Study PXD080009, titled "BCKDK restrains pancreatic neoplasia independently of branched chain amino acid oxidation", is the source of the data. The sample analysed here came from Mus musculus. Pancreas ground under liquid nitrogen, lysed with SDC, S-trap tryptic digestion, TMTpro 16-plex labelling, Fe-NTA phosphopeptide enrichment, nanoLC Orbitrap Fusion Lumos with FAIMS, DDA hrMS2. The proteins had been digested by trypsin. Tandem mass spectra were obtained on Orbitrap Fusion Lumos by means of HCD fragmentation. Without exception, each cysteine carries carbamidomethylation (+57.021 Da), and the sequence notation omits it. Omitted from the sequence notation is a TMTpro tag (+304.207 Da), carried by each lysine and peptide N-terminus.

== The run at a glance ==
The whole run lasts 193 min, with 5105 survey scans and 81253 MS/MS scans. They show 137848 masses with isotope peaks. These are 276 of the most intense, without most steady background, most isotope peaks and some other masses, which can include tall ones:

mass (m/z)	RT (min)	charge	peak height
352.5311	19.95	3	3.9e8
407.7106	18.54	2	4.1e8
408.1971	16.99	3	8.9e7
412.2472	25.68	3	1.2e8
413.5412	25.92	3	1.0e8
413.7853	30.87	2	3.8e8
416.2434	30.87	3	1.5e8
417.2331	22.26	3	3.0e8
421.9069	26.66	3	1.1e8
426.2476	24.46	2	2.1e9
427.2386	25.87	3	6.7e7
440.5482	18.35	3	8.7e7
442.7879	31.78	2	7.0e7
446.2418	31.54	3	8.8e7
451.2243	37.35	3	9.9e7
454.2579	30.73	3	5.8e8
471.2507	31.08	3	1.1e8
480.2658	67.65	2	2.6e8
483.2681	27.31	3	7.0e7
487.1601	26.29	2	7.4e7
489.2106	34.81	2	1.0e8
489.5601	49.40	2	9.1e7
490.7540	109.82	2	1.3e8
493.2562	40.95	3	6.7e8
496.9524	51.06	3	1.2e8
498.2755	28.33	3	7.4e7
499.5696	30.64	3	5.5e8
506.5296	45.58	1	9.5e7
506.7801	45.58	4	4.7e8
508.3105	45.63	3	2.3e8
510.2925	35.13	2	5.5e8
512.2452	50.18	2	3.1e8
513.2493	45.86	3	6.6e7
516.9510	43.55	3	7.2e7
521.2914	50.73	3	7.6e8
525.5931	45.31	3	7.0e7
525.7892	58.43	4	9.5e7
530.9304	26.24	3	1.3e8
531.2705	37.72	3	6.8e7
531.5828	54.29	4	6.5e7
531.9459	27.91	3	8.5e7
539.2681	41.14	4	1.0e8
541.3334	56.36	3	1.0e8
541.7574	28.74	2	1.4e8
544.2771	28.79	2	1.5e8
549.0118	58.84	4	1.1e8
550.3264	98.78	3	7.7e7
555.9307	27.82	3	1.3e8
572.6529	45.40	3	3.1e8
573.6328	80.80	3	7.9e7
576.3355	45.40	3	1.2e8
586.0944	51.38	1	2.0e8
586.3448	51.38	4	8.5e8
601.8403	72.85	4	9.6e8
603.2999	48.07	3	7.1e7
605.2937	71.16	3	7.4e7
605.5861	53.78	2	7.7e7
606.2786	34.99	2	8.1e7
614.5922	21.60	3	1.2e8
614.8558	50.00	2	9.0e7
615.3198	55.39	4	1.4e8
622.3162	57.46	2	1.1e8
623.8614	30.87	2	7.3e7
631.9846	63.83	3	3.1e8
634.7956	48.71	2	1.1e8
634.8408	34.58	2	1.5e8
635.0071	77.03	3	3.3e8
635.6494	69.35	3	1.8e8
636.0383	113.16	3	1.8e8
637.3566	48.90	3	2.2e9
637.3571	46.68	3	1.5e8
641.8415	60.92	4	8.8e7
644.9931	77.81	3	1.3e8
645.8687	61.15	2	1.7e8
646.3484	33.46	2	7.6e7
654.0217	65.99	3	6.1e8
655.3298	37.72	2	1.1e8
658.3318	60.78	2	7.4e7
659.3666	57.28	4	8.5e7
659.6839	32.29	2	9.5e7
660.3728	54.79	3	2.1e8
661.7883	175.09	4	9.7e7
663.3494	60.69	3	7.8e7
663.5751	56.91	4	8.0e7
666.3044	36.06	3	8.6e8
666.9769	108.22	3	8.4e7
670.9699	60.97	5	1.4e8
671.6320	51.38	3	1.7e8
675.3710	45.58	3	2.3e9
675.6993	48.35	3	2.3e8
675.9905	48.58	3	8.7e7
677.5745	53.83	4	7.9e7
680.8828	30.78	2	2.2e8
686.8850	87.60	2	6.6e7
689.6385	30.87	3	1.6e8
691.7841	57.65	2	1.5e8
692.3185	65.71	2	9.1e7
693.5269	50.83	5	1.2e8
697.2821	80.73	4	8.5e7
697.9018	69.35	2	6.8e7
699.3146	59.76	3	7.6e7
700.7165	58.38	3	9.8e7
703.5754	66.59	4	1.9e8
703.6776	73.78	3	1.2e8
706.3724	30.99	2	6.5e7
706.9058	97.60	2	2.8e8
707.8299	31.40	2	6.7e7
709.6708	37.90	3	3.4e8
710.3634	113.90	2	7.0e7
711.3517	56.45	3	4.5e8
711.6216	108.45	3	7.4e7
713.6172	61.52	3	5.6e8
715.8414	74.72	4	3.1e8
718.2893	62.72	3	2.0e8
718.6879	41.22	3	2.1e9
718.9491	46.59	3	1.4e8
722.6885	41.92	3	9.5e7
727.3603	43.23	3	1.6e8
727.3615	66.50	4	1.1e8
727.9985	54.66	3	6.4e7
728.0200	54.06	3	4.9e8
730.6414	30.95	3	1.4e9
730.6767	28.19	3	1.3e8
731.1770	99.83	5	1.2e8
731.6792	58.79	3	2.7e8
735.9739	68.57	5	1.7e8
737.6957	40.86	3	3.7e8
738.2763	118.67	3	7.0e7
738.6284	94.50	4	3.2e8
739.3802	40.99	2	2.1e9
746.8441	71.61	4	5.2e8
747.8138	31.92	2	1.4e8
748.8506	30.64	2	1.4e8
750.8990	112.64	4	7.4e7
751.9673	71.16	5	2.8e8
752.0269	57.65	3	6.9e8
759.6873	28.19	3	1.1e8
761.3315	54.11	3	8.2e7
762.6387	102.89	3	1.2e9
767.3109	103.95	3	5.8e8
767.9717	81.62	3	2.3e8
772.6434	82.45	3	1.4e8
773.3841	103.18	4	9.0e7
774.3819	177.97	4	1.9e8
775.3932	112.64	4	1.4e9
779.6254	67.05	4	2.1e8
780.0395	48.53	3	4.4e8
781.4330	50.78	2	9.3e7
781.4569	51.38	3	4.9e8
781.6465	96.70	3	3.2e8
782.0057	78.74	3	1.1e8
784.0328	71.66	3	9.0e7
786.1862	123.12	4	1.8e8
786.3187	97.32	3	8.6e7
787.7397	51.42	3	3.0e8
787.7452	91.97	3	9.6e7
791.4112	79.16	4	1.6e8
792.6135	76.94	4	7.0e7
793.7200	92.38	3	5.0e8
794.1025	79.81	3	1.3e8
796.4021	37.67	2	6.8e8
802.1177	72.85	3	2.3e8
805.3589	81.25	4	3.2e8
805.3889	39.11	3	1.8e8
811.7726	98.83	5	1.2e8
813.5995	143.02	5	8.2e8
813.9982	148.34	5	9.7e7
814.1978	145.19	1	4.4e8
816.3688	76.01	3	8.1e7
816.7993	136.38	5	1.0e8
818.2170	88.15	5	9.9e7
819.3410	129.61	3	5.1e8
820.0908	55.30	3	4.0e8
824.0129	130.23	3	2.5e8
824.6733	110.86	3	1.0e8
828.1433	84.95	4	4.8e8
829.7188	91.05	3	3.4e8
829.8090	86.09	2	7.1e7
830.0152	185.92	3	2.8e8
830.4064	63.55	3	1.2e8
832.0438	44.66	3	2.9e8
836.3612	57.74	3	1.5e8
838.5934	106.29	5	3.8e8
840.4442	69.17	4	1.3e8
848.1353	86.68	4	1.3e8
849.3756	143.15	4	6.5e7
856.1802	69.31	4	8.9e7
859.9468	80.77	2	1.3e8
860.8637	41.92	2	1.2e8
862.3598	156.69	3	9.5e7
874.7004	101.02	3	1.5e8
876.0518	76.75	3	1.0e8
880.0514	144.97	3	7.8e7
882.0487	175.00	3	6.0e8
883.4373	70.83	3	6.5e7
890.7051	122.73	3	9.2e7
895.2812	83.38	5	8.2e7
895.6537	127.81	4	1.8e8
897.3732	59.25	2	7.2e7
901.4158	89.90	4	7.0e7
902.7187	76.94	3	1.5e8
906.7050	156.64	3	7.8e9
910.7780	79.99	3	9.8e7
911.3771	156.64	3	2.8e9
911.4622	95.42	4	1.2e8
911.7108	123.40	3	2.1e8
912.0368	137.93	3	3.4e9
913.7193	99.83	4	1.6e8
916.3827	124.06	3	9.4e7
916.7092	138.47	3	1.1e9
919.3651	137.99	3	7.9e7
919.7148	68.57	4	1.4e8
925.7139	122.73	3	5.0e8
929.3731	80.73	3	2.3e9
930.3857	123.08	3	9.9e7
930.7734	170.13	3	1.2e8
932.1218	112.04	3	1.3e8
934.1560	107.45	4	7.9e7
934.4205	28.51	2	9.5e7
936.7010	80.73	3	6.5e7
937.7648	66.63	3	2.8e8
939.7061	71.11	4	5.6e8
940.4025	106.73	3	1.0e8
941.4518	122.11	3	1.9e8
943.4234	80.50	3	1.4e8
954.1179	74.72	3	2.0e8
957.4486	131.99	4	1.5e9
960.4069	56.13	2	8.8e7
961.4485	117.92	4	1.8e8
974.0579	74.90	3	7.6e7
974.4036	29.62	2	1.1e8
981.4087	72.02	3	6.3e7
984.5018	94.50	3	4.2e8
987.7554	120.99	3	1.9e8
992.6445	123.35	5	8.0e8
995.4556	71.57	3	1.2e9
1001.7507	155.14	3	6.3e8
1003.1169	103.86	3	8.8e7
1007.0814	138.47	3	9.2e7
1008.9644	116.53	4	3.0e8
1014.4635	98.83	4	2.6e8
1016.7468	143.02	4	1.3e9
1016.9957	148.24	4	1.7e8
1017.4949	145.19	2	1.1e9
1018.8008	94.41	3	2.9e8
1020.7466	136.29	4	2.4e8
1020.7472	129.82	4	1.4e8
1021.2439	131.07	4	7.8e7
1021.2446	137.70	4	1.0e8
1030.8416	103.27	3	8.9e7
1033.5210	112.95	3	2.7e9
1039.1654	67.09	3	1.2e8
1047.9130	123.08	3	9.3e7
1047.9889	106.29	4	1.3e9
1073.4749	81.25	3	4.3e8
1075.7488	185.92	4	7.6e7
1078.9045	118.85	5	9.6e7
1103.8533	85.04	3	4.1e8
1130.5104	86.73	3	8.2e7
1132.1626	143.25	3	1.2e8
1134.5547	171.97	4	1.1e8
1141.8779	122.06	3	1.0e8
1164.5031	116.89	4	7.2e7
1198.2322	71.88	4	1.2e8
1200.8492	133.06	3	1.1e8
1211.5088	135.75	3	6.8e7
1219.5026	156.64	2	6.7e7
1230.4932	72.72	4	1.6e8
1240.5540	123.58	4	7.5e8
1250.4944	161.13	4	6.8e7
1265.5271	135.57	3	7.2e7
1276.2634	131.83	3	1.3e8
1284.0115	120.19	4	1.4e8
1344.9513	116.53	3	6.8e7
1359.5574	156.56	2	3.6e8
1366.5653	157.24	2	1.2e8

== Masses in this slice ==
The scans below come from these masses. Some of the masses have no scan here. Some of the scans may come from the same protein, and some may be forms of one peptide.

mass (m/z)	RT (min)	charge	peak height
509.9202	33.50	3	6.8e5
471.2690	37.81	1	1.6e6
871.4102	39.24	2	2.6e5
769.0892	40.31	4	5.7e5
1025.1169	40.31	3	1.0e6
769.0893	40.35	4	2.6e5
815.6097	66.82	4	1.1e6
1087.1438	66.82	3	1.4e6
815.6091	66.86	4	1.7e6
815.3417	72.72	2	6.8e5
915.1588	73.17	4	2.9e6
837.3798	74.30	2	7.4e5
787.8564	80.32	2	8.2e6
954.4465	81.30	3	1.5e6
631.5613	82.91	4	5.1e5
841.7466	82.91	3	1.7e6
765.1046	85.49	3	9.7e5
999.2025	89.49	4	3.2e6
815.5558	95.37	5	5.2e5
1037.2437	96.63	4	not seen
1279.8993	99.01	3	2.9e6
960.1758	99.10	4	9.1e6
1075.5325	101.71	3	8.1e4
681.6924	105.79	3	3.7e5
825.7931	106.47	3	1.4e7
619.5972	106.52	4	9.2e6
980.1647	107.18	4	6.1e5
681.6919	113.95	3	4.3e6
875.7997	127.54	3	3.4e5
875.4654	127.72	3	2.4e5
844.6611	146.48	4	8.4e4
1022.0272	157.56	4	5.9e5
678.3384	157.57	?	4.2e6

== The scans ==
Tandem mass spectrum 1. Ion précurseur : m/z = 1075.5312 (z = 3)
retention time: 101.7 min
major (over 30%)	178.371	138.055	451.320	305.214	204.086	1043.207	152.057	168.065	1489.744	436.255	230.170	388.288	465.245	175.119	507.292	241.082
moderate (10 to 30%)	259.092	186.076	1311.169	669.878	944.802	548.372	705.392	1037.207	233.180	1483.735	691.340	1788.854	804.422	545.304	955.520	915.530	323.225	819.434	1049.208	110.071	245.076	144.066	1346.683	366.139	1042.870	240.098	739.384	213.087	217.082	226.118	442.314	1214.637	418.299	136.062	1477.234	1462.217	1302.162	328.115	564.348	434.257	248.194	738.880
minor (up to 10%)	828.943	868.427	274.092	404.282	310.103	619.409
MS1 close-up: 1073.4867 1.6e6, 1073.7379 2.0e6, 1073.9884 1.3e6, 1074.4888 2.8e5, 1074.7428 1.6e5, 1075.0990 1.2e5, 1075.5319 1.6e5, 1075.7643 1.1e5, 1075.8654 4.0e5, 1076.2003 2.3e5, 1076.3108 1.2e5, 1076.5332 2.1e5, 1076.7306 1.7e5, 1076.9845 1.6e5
Matches:
1) MAPTPIPTRS[Phospho]PSDSSTASTPIAEQIER	0.85
2) MAPTPIPT[Phospho]RSPSDSSTASTPIAEQIER	0.05
These differ only in where the modification sits.
Source protein: Drebrin (Dbn1, Q9QXS6)
Peak assignments under the best match: 175.119 [y1], 305.214 [tag ion], 436.255 [b1], 507.292 [b2], 545.304 [y4], 669.878 [b10-H3PO4^2], 705.392 [b4], 819.434 [b13-H3PO4^2], 868.427 [b13^2], 915.530 [b6], 955.520 [y8], 1042.870 [prec-H3PO4^3], 1214.637 [y11], 1489.744 [y14], 1788.854 [y17]

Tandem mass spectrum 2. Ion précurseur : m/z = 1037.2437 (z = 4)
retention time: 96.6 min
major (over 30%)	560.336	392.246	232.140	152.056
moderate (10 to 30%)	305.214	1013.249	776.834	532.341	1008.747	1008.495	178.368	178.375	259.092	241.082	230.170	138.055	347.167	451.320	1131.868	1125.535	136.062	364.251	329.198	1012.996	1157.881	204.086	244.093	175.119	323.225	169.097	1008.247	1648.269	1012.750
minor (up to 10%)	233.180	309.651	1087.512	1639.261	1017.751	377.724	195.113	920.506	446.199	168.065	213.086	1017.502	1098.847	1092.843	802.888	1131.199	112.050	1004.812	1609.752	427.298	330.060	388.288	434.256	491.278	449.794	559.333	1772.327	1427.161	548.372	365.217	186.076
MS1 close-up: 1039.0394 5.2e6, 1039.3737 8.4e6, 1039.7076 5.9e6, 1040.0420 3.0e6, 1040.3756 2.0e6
Matches:
1) SPAPPPPAVFPAARPEPGEGLSS[Phospho]PAGGSYETGDRDDGR	0.50
2) SPAPPPPAVFPAARPEPGEGLS[Phospho]SPAGGSYETGDRDDGR	0.05
3) something unlisted	0.45
These differ only in where the modification sits.
Source protein: Myocyte-specific enhancer factor 2D (Mef2d, Q63943), if the peptide is right
Peak assignments under the best match: 175.119 [y1], 232.140 [y2], 244.093 [internal GEG], 305.214 [tag ion], 309.651 [y5^2], 347.167 [y3], 364.251 [a1], 365.217 [internal PPAV], 392.246 [b1], 446.199 [y8^2], 532.341 [a3], 560.336 [b3], 776.834 [y15^2], 1012.750 [prec-H3PO4^4], 1012.996 [prec-H3PO4^4 13C], 1013.249 [prec-H3PO4^4 13C2]

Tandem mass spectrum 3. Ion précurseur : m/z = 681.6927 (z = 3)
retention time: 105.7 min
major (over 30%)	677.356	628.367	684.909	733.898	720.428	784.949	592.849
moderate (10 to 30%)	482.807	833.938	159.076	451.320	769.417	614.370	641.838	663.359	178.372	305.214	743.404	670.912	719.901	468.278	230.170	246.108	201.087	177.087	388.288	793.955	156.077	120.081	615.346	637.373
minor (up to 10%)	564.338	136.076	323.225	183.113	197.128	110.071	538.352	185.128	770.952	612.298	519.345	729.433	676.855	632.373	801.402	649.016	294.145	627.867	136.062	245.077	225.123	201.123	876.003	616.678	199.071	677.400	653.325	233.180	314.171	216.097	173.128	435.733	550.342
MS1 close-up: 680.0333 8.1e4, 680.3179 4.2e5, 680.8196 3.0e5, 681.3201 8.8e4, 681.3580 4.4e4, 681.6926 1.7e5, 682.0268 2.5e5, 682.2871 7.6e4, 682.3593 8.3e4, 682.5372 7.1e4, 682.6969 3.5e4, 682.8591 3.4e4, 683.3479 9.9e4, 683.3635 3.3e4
Matches:
1) KTGS[Phospho]YGALAEISAS	0.80
2) KT[Phospho]GSYGALAEISAS	0.15
These differ only in where the modification sits.
Source protein: Protein phosphatase 1 regulatory subunit 12A (Ppp1r12a, Q9DBR7)
Peak assignments under the best match: 136.076 [Y immonium], 159.076 [y2-H2O], 173.128 [internal IS-CO], 177.087 [y2], 183.113 [internal IS-H2O], 185.128 [internal AL], 201.087 [internal AE], 201.123 [internal IS], 246.108 [y3-H2O], 305.214 [tag ion], 314.171 [internal LAE], 482.807 [b4-H3PO4^2], 564.338 [b5-H3PO4^2], 592.849 [b6-H3PO4^2], 628.367 [b7-H3PO4^2], 641.838 [b6^2], 677.356 [b7^2], 684.909 [b8-H3PO4^2], 720.428 [b9-H3PO4^2], 733.898 [b8^2], 769.417 [b9^2], 784.949 [b10-H3PO4^2], 833.938 [b10^2]

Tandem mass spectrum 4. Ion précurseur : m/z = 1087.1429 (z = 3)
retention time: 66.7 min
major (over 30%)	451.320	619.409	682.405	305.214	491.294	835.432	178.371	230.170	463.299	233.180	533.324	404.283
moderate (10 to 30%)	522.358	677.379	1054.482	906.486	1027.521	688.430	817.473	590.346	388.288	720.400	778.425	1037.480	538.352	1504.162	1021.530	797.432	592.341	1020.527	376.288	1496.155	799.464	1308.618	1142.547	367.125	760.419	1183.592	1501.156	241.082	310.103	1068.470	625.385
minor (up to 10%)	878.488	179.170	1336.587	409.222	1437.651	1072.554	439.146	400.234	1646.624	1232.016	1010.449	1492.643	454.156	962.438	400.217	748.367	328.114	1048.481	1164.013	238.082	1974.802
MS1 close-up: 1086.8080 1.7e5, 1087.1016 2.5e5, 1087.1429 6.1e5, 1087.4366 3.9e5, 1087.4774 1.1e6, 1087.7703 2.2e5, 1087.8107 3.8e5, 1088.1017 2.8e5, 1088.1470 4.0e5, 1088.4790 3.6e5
Matches:
1) WTQDSDENEQERQS[Phospho]DTEDGSSK	0.90
2) WTQDS[Phospho]DENEQERQSDTEDGSSK	0.05
These differ only in where the modification sits.
Source protein: Protein phosphatase 1 regulatory subunit 12A (Ppp1r12a, Q9DBR7)
Peak assignments under the best match: 305.214 [tag ion], 451.320 [y1], 463.299 [a1], 491.294 [b1], 538.352 [y2], 592.341 [b2], 625.385 [y3], 682.405 [y4], 720.400 [b3], 748.367 [y11-H3PO4^2], 797.432 [y5], 835.432 [b4], 1010.449 [b14-H3PO4^2], 1027.521 [y7], 1037.480 [b6], 1054.482 [prec-H3PO4^3], 1142.547 [y8], 1164.013 [y18-H3PO4^2]

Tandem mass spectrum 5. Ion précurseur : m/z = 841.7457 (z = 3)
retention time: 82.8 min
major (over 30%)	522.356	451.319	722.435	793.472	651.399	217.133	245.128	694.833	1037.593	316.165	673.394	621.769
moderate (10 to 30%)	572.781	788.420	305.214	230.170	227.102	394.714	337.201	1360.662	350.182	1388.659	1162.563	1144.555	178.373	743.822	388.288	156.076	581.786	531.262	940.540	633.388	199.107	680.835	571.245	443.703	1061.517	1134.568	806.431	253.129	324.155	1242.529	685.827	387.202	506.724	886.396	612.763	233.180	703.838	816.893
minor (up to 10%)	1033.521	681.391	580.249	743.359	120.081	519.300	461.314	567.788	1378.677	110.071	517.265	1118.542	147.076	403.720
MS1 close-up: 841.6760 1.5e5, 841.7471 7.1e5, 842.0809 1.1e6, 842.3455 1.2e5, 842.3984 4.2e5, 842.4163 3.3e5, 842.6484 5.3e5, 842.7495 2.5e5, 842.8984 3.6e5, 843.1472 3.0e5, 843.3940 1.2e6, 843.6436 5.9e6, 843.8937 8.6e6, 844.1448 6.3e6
Matches:
1) RET[Phospho]DGSETPEPFAAEAK	0.95
Source protein: Staphylococcal nuclease domain-containing protein 1 (Snd1, Q78PY7)
Peak assignments: 120.081 [F immonium], 199.107 [internal TP], 217.133 [internal PF-CO], 227.102 [internal PE], 245.128 [internal PF], 305.214 [tag ion], 316.165 [internal PFA], 324.155 [internal PEP], 337.201 [b3-H3PO4^2], 387.202 [internal PFAA], 394.714 [b4-H3PO4^2], 443.703 [b4^2], 451.319 [y1], 461.314 [b1], 506.724 [b6-H2O^2], 519.300 [y7^2], 522.356 [y2], 531.262 [b7-H3PO4^2], 571.245 [b7-H2O^2], 580.249 [b7^2], 581.786 [b8-H3PO4^2], 621.769 [b8-H2O^2], 633.388 [y3-H2O], 651.399 [y3], 673.394 [b3-H3PO4], 694.833 [b10-H3PO4^2], 722.435 [y4], 743.359 [b11-H3PO4^2], 743.822 [b10^2], 788.420 [b4-H3PO4], 793.472 [y5], 816.893 [b12-H3PO4^2], 886.396 [b4], 940.540 [y6], 1037.593 [y7], 1061.517 [b7-H3PO4], 1162.563 [b8-H3PO4], 1242.529 [b8-H2O], 1388.659 [b10-H3PO4]

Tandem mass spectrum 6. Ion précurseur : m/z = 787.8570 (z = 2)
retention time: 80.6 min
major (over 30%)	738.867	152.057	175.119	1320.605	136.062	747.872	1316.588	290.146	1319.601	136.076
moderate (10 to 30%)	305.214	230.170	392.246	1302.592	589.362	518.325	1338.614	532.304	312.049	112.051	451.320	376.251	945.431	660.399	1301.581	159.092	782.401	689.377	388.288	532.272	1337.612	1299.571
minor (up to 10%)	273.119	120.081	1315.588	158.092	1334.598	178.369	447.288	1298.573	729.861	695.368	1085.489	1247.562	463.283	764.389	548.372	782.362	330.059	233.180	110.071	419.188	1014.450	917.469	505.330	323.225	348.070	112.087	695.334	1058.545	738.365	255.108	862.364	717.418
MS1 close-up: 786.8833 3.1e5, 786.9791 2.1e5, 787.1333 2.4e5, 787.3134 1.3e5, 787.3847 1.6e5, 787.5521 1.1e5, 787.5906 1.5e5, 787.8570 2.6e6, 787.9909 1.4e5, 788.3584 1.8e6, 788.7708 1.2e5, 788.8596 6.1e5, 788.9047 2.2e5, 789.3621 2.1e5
Matches:
1) SAS[Phospho]YSYLEDR	0.99
Source protein: Protein phosphatase 1 regulatory subunit 12A (Ppp1r12a, Q9DBR7)
Peak assignments: 112.087 [R-NH3 immonium], 136.076 [Y immonium], 158.092 [y1-NH3], 175.119 [y1], 273.119 [y2-NH3], 290.146 [y2], 305.214 [tag ion], 392.246 [b1], 419.188 [y3], 463.283 [b2], 532.272 [y4], 532.304 [b3-H3PO4], 695.334 [y5], 695.368 [b4-H3PO4], 738.867 [prec-H3PO4^2], 782.362 [y6], 782.401 [b5-H3PO4], 862.364 [b5-H2O], 945.431 [y7], 1014.450 [y8-H3PO4], 1058.545 [b7-H3PO4], 1085.489 [y9-H3PO4]

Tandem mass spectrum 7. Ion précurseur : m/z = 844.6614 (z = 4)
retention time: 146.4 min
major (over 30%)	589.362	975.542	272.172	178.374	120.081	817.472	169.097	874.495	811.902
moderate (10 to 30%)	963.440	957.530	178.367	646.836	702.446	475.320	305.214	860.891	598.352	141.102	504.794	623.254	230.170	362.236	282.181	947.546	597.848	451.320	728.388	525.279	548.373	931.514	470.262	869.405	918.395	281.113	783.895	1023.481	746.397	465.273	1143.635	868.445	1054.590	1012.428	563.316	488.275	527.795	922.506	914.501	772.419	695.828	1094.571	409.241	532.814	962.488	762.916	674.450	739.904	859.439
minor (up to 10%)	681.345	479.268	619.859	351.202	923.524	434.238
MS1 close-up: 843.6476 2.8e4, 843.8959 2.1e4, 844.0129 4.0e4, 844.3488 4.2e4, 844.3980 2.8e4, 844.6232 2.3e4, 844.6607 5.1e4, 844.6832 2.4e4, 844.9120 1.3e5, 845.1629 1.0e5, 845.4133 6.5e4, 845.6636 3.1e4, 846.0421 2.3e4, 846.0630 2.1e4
Matches:
1) GLNLDGTPALSTLGGFS[Phospho]PAS[Phospho]KPSS[Phospho]PR	0.80
2) GLNLDGTPALSTLGGFS[Phospho]PAS[Phospho]KPS[Phospho]SPR	0.10
3) something unlisted	0.10
These differ only in where the modification sits.
Source protein: Cyclin-L1 (Ccnl1, Q52KE7)
Peak assignments under the best match: 120.081 [F immonium], 141.102 [internal PA-CO], 169.097 [internal PA], 272.172 [y2], 282.181 [internal PAL], 305.214 [tag ion], 362.236 [b1], 470.262 [internal PALST], 475.320 [b2], 525.279 [y5-H3PO4], 589.362 [b3], 623.254 [y5], 646.836 [y9-H3PO4^2], 674.450 [a4], 695.828 [y9^2], 702.446 [b4], 817.472 [b5], 860.891 [y13-H3PO4^2], 874.495 [b6], 947.546 [a7], 957.530 [b7-H2O], 975.542 [b7], 1054.590 [b8-H2O], 1143.635 [b9]

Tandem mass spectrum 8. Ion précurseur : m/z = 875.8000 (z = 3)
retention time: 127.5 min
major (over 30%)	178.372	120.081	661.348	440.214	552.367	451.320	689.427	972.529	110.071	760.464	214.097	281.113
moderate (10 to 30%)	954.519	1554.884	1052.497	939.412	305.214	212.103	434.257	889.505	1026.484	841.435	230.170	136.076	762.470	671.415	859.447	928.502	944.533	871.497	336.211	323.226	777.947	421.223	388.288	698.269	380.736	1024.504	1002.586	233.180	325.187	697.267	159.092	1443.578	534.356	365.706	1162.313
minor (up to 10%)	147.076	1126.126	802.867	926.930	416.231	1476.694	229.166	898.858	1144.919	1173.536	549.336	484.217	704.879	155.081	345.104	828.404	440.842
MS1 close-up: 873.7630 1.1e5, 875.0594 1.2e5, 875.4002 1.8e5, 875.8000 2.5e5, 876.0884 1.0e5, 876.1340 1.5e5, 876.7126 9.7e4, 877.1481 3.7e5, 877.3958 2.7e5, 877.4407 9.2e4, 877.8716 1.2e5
Matches:
1) ESAS[Phospho]PTIPNLDLLEAHTK as its M+1 isotope	0.85
2) ES[Phospho]ASPTIPNLDLLEAHTK as its M+1 isotope	0.15
These differ only in where the modification sits.
Source protein: Lysine-specific demethylase PHF2 (Phf2, Q9WTU0)
Peak assignments under the best match: 110.071 [H immonium], 212.103 [internal PN], 305.214 [tag ion], 325.187 [internal IPN], 336.211 [y3-H2O^2], 380.736 [y4^2], 434.257 [b1], 440.214 [internal PNLD], 451.320 [y1], 534.356 [y2-H2O], 549.336 [y7-H2O^2], 552.367 [y2], 661.348 [b4-H3PO4], 671.415 [y3-H2O], 689.427 [y3], 760.464 [y4], 777.947 [y11^2], 859.447 [b6-H3PO4], 871.497 [y5-H2O], 889.505 [y5], 939.412 [b6-H2O], 972.529 [b7-H3PO4], 1002.586 [y6], 1052.497 [b7-H2O], 1554.884 [y11]

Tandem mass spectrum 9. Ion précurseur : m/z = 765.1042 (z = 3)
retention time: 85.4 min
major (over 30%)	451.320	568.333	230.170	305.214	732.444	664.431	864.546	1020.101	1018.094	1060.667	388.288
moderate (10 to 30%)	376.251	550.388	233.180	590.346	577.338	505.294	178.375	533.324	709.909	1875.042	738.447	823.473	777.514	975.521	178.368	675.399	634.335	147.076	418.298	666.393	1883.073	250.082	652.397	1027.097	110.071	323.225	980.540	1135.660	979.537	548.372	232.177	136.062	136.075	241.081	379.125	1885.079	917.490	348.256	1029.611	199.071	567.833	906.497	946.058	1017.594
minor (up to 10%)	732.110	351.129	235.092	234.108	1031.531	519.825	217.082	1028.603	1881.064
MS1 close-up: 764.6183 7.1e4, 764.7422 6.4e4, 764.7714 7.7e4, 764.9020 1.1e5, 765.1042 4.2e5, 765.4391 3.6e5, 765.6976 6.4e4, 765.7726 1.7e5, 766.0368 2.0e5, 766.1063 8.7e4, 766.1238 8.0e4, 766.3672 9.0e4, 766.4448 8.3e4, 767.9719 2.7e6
Matches:
1) AEEKS[Phospho]PVSINVK	0.99
Source protein: Cyclin-L1 (Ccnl1, Q52KE7)
Peak assignments: 305.214 [tag ion], 348.256 [a1], 376.251 [b1], 451.320 [y1], 505.294 [b2], 550.388 [y2], 568.333 [b5-H3PO4^2], 634.335 [b3], 664.431 [y3], 666.393 [b7-H3PO4^2], 709.909 [b8-H3PO4^2], 732.444 [prec-H3PO4^3], 777.514 [y4], 823.473 [b10-H3PO4^2], 864.546 [y5], 1060.667 [y7], 1135.660 [b5-H3PO4]

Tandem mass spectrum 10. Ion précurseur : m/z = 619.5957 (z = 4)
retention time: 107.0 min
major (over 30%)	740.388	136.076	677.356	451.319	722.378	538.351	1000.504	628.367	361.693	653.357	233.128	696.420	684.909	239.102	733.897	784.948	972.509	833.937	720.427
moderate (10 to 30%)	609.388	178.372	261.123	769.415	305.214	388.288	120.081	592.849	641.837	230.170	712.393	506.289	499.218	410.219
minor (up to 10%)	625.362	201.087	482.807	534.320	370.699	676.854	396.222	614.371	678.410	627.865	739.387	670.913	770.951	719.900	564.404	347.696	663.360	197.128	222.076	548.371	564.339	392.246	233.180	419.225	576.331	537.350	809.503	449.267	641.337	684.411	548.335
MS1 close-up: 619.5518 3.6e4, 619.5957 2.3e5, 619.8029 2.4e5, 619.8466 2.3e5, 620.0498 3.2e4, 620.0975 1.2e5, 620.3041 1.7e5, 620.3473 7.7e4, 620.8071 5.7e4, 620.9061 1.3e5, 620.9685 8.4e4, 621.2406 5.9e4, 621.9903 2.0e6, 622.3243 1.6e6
Matches:
1) KTGS[Phospho]YGALAEISASK	0.75
2) KT[Phospho]GSYGALAEISASK	0.20
These differ only in where the modification sits.
Source protein: Protein phosphatase 1 regulatory subunit 12A (Ppp1r12a, Q9DBR7)
Peak assignments under the best match: 136.076 [Y immonium], 201.087 [internal AE], 305.214 [tag ion], 451.319 [y1], 482.807 [b4-H3PO4^2], 538.351 [y2], 564.339 [b5-H3PO4^2], 592.849 [b6-H3PO4^2], 609.388 [y3], 628.367 [b7-H3PO4^2], 641.837 [b6^2], 677.356 [b7^2], 678.410 [y4-H2O], 684.909 [b8-H3PO4^2], 696.420 [y4], 720.427 [b9-H3PO4^2], 733.897 [b8^2], 769.415 [b9^2], 784.948 [b10-H3PO4^2], 809.503 [y5], 833.937 [b10^2]

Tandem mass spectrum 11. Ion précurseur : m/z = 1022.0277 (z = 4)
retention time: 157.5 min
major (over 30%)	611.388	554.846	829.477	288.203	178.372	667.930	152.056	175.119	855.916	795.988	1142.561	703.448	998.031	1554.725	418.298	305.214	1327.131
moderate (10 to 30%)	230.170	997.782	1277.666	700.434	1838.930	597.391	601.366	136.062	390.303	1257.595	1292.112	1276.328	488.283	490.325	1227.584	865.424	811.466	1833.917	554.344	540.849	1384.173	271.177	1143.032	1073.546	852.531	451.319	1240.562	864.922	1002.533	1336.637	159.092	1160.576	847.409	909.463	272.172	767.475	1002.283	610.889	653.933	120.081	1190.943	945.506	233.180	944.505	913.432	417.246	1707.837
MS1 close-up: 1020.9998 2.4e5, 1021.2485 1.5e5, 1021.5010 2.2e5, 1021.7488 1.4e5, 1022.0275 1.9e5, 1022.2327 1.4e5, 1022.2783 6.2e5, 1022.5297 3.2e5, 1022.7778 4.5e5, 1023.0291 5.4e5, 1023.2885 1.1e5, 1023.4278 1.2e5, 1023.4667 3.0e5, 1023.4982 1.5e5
Matches:
1) IKEELIAQGLLESEDRPAEDS[Phospho]EDEVLAELR	0.99
Source protein: Transcriptional adapter 3 (Tada3, Q8R0L9)
Peak assignments: 175.119 [y1], 271.177 [y2-NH3], 288.203 [y2], 305.214 [tag ion], 390.303 [a1], 417.246 [y3], 418.298 [b1], 488.283 [y4], 490.325 [b3^2], 554.846 [b4^2], 601.366 [y5], 611.388 [b5^2], 667.930 [b6^2], 700.434 [y6], 703.448 [b7^2], 767.475 [b8^2], 795.988 [b9^2], 811.466 [y7-H2O], 829.477 [y7], 852.531 [b10^2], 855.916 [y15-H3PO4^2], 913.432 [y16-H3PO4^2], 944.505 [y8], 945.506 [y8 13C], 1073.546 [y9], 1142.561 [y10-H3PO4], 1227.584 [y22-H3PO4^2], 1257.595 [y11-H3PO4], 1327.131 [y24-H3PO4^2], 1554.725 [y14-H3PO4]

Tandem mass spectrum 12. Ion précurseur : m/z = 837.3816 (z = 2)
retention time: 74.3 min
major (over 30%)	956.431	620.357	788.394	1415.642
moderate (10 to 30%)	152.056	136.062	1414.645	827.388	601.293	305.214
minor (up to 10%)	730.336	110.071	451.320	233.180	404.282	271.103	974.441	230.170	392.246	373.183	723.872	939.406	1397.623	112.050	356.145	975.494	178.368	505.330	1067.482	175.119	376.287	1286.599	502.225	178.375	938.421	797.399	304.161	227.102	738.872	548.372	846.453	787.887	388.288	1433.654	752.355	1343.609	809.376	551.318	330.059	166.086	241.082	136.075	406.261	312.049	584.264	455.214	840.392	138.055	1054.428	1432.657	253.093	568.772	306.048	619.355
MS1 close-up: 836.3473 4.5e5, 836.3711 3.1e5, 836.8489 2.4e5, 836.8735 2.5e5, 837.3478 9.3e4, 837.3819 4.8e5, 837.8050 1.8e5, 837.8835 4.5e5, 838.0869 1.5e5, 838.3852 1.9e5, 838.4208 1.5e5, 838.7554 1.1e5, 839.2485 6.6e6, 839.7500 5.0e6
Matches:
1) SIDPEEVES[Phospho]RE	0.99
Source protein: MLV-related proviral Env polyprotein (P10404) (or a close relative)
Peak assignments: 227.102 [internal PE], 304.161 [y2], 305.214 [tag ion], 356.145 [internal PEE], 373.183 [y3-H3PO4], 392.246 [b1], 455.214 [internal IDPE], 502.225 [y4-H3PO4], 505.330 [b2], 601.293 [y5-H3PO4], 620.357 [b3], 730.336 [y6-H3PO4], 788.394 [prec-H3PO4^2], 846.453 [b5], 956.431 [y8-H3PO4], 975.494 [b6]

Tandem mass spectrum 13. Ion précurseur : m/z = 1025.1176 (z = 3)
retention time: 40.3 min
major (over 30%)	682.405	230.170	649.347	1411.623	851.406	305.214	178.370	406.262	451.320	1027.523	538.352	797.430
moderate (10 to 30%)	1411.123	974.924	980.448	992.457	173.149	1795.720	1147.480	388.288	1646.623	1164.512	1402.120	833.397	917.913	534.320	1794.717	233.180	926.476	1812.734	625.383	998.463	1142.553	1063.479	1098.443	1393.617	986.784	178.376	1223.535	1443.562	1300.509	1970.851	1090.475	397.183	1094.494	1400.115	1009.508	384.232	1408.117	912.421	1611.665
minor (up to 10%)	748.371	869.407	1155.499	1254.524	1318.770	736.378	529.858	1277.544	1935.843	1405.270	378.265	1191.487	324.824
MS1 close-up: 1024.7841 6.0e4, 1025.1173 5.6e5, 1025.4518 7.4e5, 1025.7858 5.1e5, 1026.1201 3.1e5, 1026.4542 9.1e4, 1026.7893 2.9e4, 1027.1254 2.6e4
Compared with scan 4, the neutral mass is about 186.08 Da lighter. Shared peaks include scan 4's y1, y2, y3, y4, y5, y7 and y8. Moved by the same mass: that scan's b2 to 406.262 (b1 here), b3 to 534.320 (b2 here), b4 to 649.347 (b3 here), b6 to 851.406 (b5 here).
Matches:
1) TQDSDENEQERQS[Phospho]DTEDGSSK	0.99
Source protein: Protein phosphatase 1 regulatory subunit 12A (Ppp1r12a, Q9DBR7)
Peak assignments: 305.214 [tag ion], 378.265 [a1], 406.262 [b1], 451.320 [y1], 534.320 [b2], 538.352 [y2], 625.383 [y3], 649.347 [b3], 682.405 [y4], 736.378 [b4], 748.371 [y11-H3PO4^2], 797.430 [y5], 833.397 [b5-H2O], 851.406 [b5], 926.476 [y6], 974.924 [b14-H3PO4^2], 980.448 [b6], 992.457 [prec-H3PO4^3], 998.463 [y15-H3PO4^2], 1009.508 [y7-H2O], 1027.523 [y7], 1094.494 [b7], 1142.553 [y8], 1147.480 [b17-H3PO4^2], 1223.535 [b8]

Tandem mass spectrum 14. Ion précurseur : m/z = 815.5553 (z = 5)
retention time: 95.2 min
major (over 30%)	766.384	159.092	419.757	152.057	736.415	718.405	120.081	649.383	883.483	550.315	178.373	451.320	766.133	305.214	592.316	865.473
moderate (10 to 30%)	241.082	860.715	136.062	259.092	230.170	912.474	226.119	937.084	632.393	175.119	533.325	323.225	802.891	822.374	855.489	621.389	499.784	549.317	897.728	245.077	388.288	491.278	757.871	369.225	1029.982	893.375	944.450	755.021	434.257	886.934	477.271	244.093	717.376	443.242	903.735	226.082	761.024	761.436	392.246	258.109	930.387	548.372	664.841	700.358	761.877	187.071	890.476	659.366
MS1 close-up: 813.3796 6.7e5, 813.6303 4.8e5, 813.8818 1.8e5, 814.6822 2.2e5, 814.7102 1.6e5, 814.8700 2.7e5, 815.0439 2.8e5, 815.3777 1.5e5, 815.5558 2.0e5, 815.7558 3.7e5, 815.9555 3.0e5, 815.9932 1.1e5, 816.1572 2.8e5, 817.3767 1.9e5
Matches:
1) STGVSFWT[Phospho]QDS[Phospho]DENEQERQSDTEDGSSKR	0.35
2) STGVSFWTQDS[Phospho]DENEQERQS[Phospho]DTEDGSSKR	0.25
3) STGVSFWT[Phospho]QDSDENEQERQS[Phospho]DTEDGSSKR	0.25
4) something unlisted	0.15
These differ only in where the modification sits.
Source protein: Protein phosphatase 1 regulatory subunit 12A (Ppp1r12a, Q9DBR7)
Peak assignments under the best match: 120.081 [F immonium], 159.092 [W immonium], 175.119 [y1], 305.214 [tag ion], 392.246 [b1], 419.757 [y5^2], 477.271 [y6^2], 550.315 [b3], 592.316 [y8^2], 621.389 [a4], 649.383 [b4], 718.405 [b5-H2O], 736.415 [b5], 855.489 [a6], 865.473 [b6-H2O], 883.483 [b6]

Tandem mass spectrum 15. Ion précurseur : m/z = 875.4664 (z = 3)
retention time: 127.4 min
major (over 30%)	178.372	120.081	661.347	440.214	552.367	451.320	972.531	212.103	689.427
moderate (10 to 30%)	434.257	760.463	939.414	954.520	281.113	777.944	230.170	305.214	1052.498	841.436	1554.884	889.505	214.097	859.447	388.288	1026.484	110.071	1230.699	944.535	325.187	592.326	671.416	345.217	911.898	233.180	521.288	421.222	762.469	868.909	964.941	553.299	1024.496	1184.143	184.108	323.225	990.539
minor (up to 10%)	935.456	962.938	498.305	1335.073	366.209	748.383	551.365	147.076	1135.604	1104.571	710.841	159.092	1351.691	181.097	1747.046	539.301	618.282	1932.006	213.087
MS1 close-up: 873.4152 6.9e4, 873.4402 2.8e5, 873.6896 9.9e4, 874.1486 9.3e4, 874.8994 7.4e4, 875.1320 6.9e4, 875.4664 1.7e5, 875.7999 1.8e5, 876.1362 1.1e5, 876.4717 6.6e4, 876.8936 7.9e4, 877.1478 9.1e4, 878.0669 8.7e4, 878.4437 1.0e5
Matches:
1) ESAS[Phospho]PTIPNLDLLEAHTK	0.99
Source protein: Lysine-specific demethylase PHF2 (Phf2, Q9WTU0)
Peak assignments: 110.071 [H immonium], 184.108 [internal PN-CO], 212.103 [internal PN], 305.214 [tag ion], 325.187 [internal IPN], 345.217 [y3^2], 434.257 [b1], 440.214 [internal PNLD], 451.320 [y1], 521.288 [b2], 552.367 [y2], 553.299 [internal PNLDL], 592.326 [b3], 661.347 [b4-H3PO4], 671.416 [y3-H2O], 689.427 [y3], 760.463 [y4], 777.944 [y11^2], 859.447 [b6-H3PO4], 889.505 [y5], 939.414 [b6-H2O], 972.531 [b7-H3PO4], 1052.498 [b7-H2O], 1230.699 [y8], 1554.884 [y11]

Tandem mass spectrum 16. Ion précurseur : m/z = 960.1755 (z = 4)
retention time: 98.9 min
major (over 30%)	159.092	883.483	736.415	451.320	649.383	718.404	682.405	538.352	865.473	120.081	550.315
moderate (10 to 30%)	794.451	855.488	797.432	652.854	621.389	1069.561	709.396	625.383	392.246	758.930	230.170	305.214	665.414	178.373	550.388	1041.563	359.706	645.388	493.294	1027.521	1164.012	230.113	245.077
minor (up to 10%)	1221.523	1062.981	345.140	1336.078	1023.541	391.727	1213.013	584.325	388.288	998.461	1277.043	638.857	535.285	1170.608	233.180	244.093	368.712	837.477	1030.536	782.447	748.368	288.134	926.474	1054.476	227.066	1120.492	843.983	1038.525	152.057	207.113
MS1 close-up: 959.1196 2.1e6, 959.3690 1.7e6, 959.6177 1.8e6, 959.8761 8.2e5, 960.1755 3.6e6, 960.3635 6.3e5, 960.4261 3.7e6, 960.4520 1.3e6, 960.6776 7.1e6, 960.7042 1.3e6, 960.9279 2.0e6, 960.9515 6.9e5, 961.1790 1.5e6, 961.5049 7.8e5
Against scan 4, the neutral mass is about 578.27 Da heavier. Shared peaks include that scan's y1, y2, y3, y4, y5 and y7. Moved by the same mass: that scan's b1 to 1069.561 (b7 here), b2 to 1170.608 (b8 here).
Matches:
1) STGVSFWTQDSDENEQERQS[Phospho]DTEDGSSK	0.90
2) STGVSFWTQDSDENEQERQSDT[Phospho]EDGSSK	0.05
These differ only in where the modification sits.
Source protein: Protein phosphatase 1 regulatory subunit 12A (Ppp1r12a, Q9DBR7)
Peak assignments under the best match: 120.081 [F immonium], 159.092 [W immonium], 227.066 [internal DE-H2O], 230.113 [internal TQ], 244.093 [internal QD], 245.077 [internal DE], 288.134 [internal WT], 305.214 [tag ion], 345.140 [internal TQD], 392.246 [b1], 451.320 [y1], 493.294 [b2], 538.352 [y2], 550.315 [b3], 621.389 [a4], 625.383 [y3], 649.383 [b4], 682.405 [y4], 718.404 [b5-H2O], 736.415 [b5], 748.368 [y11-H3PO4^2], 797.432 [y5], 855.488 [a6], 865.473 [b6-H2O], 883.483 [b6], 926.474 [y6], 998.461 [y15-H3PO4^2], 1027.521 [y7], 1041.563 [a7], 1062.981 [y16-H3PO4^2], 1069.561 [b7], 1120.492 [y17-H3PO4^2], 1164.012 [y18-H3PO4^2], 1170.608 [b8], 1221.523 [y19-H3PO4^2], 1336.078 [y21-H3PO4^2]

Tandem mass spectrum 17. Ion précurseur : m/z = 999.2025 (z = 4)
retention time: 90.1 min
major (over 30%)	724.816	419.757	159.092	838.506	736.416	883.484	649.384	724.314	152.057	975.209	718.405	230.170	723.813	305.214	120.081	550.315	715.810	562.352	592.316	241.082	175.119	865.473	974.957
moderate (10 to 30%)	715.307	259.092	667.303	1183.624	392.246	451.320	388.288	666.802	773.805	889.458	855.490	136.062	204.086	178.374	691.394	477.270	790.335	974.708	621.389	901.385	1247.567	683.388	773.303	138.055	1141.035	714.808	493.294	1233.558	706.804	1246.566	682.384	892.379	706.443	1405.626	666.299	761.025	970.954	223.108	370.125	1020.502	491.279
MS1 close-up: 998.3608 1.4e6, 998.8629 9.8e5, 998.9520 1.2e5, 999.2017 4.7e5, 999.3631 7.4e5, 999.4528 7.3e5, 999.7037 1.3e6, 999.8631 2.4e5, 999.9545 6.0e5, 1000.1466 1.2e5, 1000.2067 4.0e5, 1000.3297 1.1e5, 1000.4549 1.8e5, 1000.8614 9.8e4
Relative to scan 16, the neutral mass is about 156.11 Da heavier. Recurring here: that scan's b1, b2, b3, b4, b5 and b6. Shifted by that mass: that scan's y4 to 838.506 (y5 here), y7 to 1183.624 (y8 here).
Matches:
1) STGVSFWTQDSDENEQERQS[Phospho]DTEDGSSKR	0.55
2) STGVSFWTQDS[Phospho]DENEQERQSDTEDGSSKR	0.15
3) STGVSFWT[Phospho]QDSDENEQERQSDTEDGSSKR	0.15
These differ only in where the modification sits.
Source protein: Protein phosphatase 1 regulatory subunit 12A (Ppp1r12a, Q9DBR7)
Peak assignments under the best match: 120.081 [F immonium], 159.092 [W immonium], 175.119 [y1], 305.214 [tag ion], 392.246 [b1], 419.757 [y5^2], 477.270 [y6^2], 493.294 [b2], 550.315 [b3], 592.316 [y8^2], 621.389 [a4], 649.384 [b4], 718.405 [b5-H2O], 724.816 [y10-NH3^2], 736.416 [b5], 838.506 [y5], 855.490 [a6], 865.473 [b6-H2O], 883.484 [b6], 974.708 [prec-H3PO4^4], 974.957 [prec-H3PO4^4 13C], 975.209 [prec-H3PO4^4 13C2], 1141.035 [y17-H3PO4^2], 1183.624 [y8]

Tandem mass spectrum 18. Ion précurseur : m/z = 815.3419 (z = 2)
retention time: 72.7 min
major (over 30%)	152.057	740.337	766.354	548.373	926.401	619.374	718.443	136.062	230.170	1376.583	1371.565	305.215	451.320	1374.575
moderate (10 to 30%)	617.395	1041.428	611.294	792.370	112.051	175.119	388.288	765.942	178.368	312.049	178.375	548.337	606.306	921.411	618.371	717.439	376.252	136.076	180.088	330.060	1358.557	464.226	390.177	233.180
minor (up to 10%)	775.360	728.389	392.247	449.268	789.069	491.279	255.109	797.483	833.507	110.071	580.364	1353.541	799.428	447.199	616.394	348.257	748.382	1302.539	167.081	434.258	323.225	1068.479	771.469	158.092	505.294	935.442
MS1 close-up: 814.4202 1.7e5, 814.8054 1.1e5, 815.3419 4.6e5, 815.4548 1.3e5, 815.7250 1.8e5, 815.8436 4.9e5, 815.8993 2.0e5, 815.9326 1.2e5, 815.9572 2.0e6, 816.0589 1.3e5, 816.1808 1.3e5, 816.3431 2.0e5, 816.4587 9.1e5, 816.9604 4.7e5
Matches:
1) ADDADEFGYS[Phospho]R	0.99
Source protein: Staphylococcal nuclease domain-containing protein 1 (Snd1, Q78PY7)
Peak assignments: 136.076 [Y immonium], 158.092 [y1-NH3], 175.119 [y1], 305.215 [tag ion], 348.257 [a1], 376.252 [b1], 464.226 [y4-H3PO4], 491.279 [b2], 606.306 [b3], 611.294 [y5-H3PO4], 740.337 [y6-H3PO4], 766.354 [prec-H3PO4^2], 792.370 [b5], 921.411 [b6], 926.401 [y8-H3PO4], 1041.428 [y9-H3PO4], 1068.479 [b7]

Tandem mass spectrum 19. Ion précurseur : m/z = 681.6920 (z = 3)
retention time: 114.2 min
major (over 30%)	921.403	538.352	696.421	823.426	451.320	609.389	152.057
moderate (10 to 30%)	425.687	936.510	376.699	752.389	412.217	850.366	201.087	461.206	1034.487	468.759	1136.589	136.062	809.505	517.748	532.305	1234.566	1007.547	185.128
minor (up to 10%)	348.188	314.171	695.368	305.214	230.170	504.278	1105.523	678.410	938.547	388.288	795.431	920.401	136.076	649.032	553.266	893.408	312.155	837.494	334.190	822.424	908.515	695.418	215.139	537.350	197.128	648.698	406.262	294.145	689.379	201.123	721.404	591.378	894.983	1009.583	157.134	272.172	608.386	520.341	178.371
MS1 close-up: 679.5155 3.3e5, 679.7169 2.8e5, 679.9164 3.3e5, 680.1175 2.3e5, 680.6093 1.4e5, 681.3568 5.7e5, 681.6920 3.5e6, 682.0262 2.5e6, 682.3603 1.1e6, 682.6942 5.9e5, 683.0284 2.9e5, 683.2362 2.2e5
Matches:
1) TGS[Phospho]YGALAEISASK	0.95
Source protein: Protein phosphatase 1 regulatory subunit 12A (Ppp1r12a, Q9DBR7)
Peak assignments: 136.076 [Y immonium], 157.134 [internal AL-CO], 185.128 [internal AL], 201.087 [internal AE], 201.123 [internal IS], 305.214 [tag ion], 314.171 [internal LAE], 406.262 [b1], 451.320 [y1], 520.341 [y2-H2O], 532.305 [b3-H3PO4], 538.352 [y2], 591.378 [y3-H2O], 609.389 [y3], 649.032 [prec-H3PO4^3], 678.410 [y4-H2O], 695.368 [b4-H3PO4], 696.421 [y4], 752.389 [b5-H3PO4], 809.505 [y5], 823.426 [b6-H3PO4], 850.366 [b5], 893.408 [a6], 921.403 [b6], 936.510 [b7-H3PO4], 938.547 [y6], 1007.547 [b8-H3PO4], 1009.583 [y7], 1034.487 [b7], 1105.523 [b8], 1136.589 [b9-H3PO4], 1234.566 [b9]

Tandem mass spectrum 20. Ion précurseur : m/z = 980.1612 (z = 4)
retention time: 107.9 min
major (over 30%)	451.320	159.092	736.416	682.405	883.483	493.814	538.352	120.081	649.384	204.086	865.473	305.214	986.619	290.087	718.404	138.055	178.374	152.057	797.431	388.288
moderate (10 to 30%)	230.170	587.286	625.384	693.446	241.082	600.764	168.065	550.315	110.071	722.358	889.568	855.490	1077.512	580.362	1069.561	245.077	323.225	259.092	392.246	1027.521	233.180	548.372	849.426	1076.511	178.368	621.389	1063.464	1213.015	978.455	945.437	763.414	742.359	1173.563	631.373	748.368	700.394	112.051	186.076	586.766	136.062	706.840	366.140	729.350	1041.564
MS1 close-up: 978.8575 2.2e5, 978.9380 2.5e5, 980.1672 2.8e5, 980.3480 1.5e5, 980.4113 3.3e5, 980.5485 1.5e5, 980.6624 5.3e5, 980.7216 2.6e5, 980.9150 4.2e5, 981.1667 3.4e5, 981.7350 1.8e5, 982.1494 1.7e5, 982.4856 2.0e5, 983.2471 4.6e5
Compared with scan 16, this peptide measures about 79.94 Da heavier. The peaks in common include scan 16's b6, b7, y1, y2, y3, y4, y5 and y7.
Matches:
1) STGVSFWTQDS[Phospho]DENEQERQS[Phospho]DTEDGSSK	0.50
2) STGVSFWT[Phospho]QDSDENEQERQS[Phospho]DTEDGSSK	0.25
3) STGVSFWT[Phospho]QDS[Phospho]DENEQERQSDTEDGSSK	0.05
4) something unlisted	0.20
These differ only in where the modification sits.
Source protein: Protein phosphatase 1 regulatory subunit 12A (Ppp1r12a, Q9DBR7)
Peak assignments under the best match: 120.081 [F immonium], 159.092 [W immonium], 245.077 [internal DE], 305.214 [tag ion], 392.246 [b1], 451.320 [y1], 538.352 [y2], 550.315 [b3], 621.389 [a4], 625.384 [y3], 631.373 [b4-H2O], 649.384 [b4], 682.405 [y4], 718.404 [b5-H2O], 736.416 [b5], 748.368 [y11-H3PO4^2], 797.431 [y5], 855.490 [a6], 865.473 [b6-H2O], 883.483 [b6], 1027.521 [y7], 1041.564 [a7], 1069.561 [b7]

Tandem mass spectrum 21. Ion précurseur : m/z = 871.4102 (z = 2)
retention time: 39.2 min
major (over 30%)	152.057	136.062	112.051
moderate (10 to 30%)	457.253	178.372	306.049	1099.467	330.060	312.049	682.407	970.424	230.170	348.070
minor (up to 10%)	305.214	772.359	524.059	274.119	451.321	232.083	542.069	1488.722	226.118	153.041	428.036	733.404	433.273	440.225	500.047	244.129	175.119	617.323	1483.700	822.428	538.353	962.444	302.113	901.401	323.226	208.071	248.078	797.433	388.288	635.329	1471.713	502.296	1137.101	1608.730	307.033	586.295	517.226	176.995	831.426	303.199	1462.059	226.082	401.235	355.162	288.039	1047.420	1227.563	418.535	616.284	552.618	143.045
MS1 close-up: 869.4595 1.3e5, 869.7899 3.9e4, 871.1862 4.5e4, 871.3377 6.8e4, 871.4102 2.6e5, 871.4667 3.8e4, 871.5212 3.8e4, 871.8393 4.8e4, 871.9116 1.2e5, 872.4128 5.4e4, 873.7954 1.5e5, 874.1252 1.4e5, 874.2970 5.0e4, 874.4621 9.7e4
Compared with scan 13, this peptide measures about 1331.53 Da lighter. The peaks in common include that scan's y1, y2, y4 and y5.
Matches:
1) QSDT[Phospho]EDGSSK	0.55
2) QS[Phospho]DTEDGSSK	0.35
These differ only in where the modification sits.
Source protein: Protein phosphatase 1 regulatory subunit 12A (Ppp1r12a, Q9DBR7)
Peak assignments under the best match: 305.214 [tag ion], 433.273 [b1], 451.321 [y1], 502.296 [b2-H2O], 538.353 [y2], 617.323 [b3-H2O], 635.329 [b3], 682.407 [y4], 797.433 [y5], 822.428 [prec-H3PO4^2], 962.444 [b6-H3PO4]

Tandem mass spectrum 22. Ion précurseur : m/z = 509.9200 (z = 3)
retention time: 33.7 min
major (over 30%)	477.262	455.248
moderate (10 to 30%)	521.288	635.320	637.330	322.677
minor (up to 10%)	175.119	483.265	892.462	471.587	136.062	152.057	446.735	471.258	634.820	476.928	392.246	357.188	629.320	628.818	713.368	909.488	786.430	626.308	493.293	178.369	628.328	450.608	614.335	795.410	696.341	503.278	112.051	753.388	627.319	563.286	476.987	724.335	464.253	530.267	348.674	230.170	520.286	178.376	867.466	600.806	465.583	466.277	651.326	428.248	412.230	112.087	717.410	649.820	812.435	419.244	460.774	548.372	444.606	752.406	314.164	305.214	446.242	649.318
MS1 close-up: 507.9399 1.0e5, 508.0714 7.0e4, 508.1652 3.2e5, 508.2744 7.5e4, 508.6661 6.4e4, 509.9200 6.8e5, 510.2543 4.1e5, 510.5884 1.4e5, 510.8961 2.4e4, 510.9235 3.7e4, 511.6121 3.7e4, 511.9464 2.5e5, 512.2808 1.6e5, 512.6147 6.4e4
Matches:
1) SEPVS[Phospho]PSRER	0.99
Source protein: Myocyte-specific enhancer factor 2D (Mef2d, Q63943)
Peak assignments: 112.087 [R-NH3 immonium], 175.119 [y1], 305.214 [tag ion], 314.164 [y5-NH3^2], 322.677 [y5^2], 357.188 [y6-H3PO4^2], 392.246 [b1], 455.248 [y8-H3PO4^2], 477.262 [prec-H3PO4^3], 493.293 [a2], 503.278 [b2-H2O], 521.288 [b2], 530.267 [y4-NH3], 627.319 [y5-NH3], 628.328 [b9-H3PO4^2], 713.368 [y6-H3PO4], 717.410 [b4], 786.430 [b5-H3PO4], 812.435 [y7-H3PO4], 909.488 [y8-H3PO4]

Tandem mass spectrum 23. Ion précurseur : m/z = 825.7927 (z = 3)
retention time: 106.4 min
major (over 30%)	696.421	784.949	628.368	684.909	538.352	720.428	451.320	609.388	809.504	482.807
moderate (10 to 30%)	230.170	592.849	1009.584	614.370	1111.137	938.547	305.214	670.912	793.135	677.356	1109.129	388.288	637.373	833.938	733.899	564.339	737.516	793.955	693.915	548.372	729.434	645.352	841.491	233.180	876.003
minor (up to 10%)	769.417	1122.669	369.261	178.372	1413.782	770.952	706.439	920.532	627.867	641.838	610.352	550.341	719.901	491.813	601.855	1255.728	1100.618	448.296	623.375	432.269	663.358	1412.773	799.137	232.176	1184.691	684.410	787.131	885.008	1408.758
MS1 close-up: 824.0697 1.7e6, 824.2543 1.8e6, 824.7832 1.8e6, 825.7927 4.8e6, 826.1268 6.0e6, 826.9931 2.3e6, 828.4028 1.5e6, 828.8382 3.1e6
Against scan 19, the neutral mass is about 432.30 Da heavier. The peaks in common include that scan's y1, y2, y3, y4, y5, y6 and y7.
Matches:
1) KTGS[Phospho]YGALAEISASK	0.98
Source protein: Protein phosphatase 1 regulatory subunit 12A (Ppp1r12a, Q9DBR7)
Peak assignments: 305.214 [tag ion], 369.261 [b1^2], 448.296 [b3^2], 451.320 [y1], 482.807 [b4-H3PO4^2], 538.352 [y2], 564.339 [b5-H3PO4^2], 592.849 [b6-H3PO4^2], 609.388 [y3], 628.368 [b7-H3PO4^2], 641.838 [b6^2], 677.356 [b7^2], 684.909 [b8-H3PO4^2], 696.421 [y4], 720.428 [b9-H3PO4^2], 733.899 [b8^2], 737.516 [b1], 769.417 [b9^2], 784.949 [b10-H3PO4^2], 793.135 [prec-H3PO4^3], 809.504 [y5], 833.938 [b10^2], 841.491 [b11-H3PO4^2], 885.008 [b12-H3PO4^2], 920.532 [y6-H2O], 938.547 [y6], 1009.584 [y7], 1122.669 [y8], 1184.691 [b6-H3PO4], 1255.728 [b7-H3PO4], 1413.782 [y11]

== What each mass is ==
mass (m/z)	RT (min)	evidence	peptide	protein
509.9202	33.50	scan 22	SEPVS[Phospho]PSRER	Mef2d
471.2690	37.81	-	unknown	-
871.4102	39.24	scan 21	QSDT[Phospho]EDGSSK (site uncertain)	Ppp1r12a
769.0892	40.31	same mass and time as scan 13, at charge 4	TQDSDENEQERQS[Phospho]DTEDGSSK	Ppp1r12a
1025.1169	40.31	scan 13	TQDSDENEQERQS[Phospho]DTEDGSSK	Ppp1r12a
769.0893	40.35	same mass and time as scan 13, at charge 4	TQDSDENEQERQS[Phospho]DTEDGSSK	Ppp1r12a
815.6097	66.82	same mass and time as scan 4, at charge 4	WTQDSDENEQERQS[Phospho]DTEDGSSK (site uncertain)	Ppp1r12a
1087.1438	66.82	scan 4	WTQDSDENEQERQS[Phospho]DTEDGSSK (site uncertain)	Ppp1r12a
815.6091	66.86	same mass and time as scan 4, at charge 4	WTQDSDENEQERQS[Phospho]DTEDGSSK (site uncertain)	Ppp1r12a
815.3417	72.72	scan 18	ADDADEFGYS[Phospho]R	Snd1
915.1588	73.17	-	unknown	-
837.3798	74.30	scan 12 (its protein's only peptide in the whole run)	SIDPEEVES[Phospho]RE	MLV-related proviral Env polyprotein (P10404) (or a close relative) (rests on one peptide)
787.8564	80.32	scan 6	SAS[Phospho]YSYLEDR	Ppp1r12a
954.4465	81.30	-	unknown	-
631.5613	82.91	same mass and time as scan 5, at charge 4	RET[Phospho]DGSETPEPFAAEAK	Snd1
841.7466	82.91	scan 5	RET[Phospho]DGSETPEPFAAEAK	Snd1
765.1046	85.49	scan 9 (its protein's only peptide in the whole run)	AEEKS[Phospho]PVSINVK	Ccnl1 (rests on one peptide)
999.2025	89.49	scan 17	STGVSFWTQDSDENEQERQS[Phospho]DTEDGSSKR (site uncertain)	Ppp1r12a
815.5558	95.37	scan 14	STGVSFWT[Phospho]QDS[Phospho]DENEQERQSDTEDGSSKR (site uncertain)	Ppp1r12a
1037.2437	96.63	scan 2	SPAPPPPAVFPAARPEPGEGLSS[Phospho]PAGGSYETGDRDDGR (uncertain)	Mef2d, if the peptide is right
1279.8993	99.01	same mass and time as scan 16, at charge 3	STGVSFWTQDSDENEQERQS[Phospho]DTEDGSSK (site uncertain)	Ppp1r12a
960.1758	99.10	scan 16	STGVSFWTQDSDENEQERQS[Phospho]DTEDGSSK (site uncertain)	Ppp1r12a
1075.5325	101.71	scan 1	MAPTPIPTRS[Phospho]PSDSSTASTPIAEQIER (site uncertain)	Dbn1
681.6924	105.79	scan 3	KTGS[Phospho]YGALAEISAS (site uncertain)	Ppp1r12a
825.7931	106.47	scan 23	KTGS[Phospho]YGALAEISASK	Ppp1r12a
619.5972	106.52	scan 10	KTGS[Phospho]YGALAEISASK (site uncertain)	Ppp1r12a
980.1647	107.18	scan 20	STGVSFWTQDS[Phospho]DENEQERQS[Phospho]DTEDGSSK (site uncertain)	Ppp1r12a
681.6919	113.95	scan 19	TGS[Phospho]YGALAEISASK	Ppp1r12a
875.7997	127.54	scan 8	ESAS[Phospho]PTIPNLDLLEAHTK as its M+1 isotope (site uncertain)	Phf2
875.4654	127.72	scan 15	ESAS[Phospho]PTIPNLDLLEAHTK	Phf2
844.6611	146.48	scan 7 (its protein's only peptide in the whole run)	GLNLDGTPALSTLGGFS[Phospho]PAS[Phospho]KPSS[Phospho]PR (site uncertain)	Ccnl1 (rests on one peptide)
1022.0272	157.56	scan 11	IKEELIAQGLLESEDRPAEDS[Phospho]EDEVLAELR	Tada3
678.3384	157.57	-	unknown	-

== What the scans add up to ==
- Scans 3, 4, 6, 10, 13, 14, 16, 17, 19, 20, 21 and 23: 9 peptides of Protein phosphatase 1 regulatory subunit 12A (Ppp1r12a, Q9DBR7). These scans cover residues 442-456, 851-879 and 907-916 of its 1029 residues.
- Scans 5 and 18: 2 peptides of Staphylococcal nuclease domain-containing protein 1 (Snd1, Q78PY7). These scans cover residues 233-249 and 900-910 of its 910 residues.
- Scans 7 and 9: 2 peptides of Cyclin-L1 (Ccnl1, Q52KE7). These scans cover residues 325-350 and 354-365 of its 532 residues.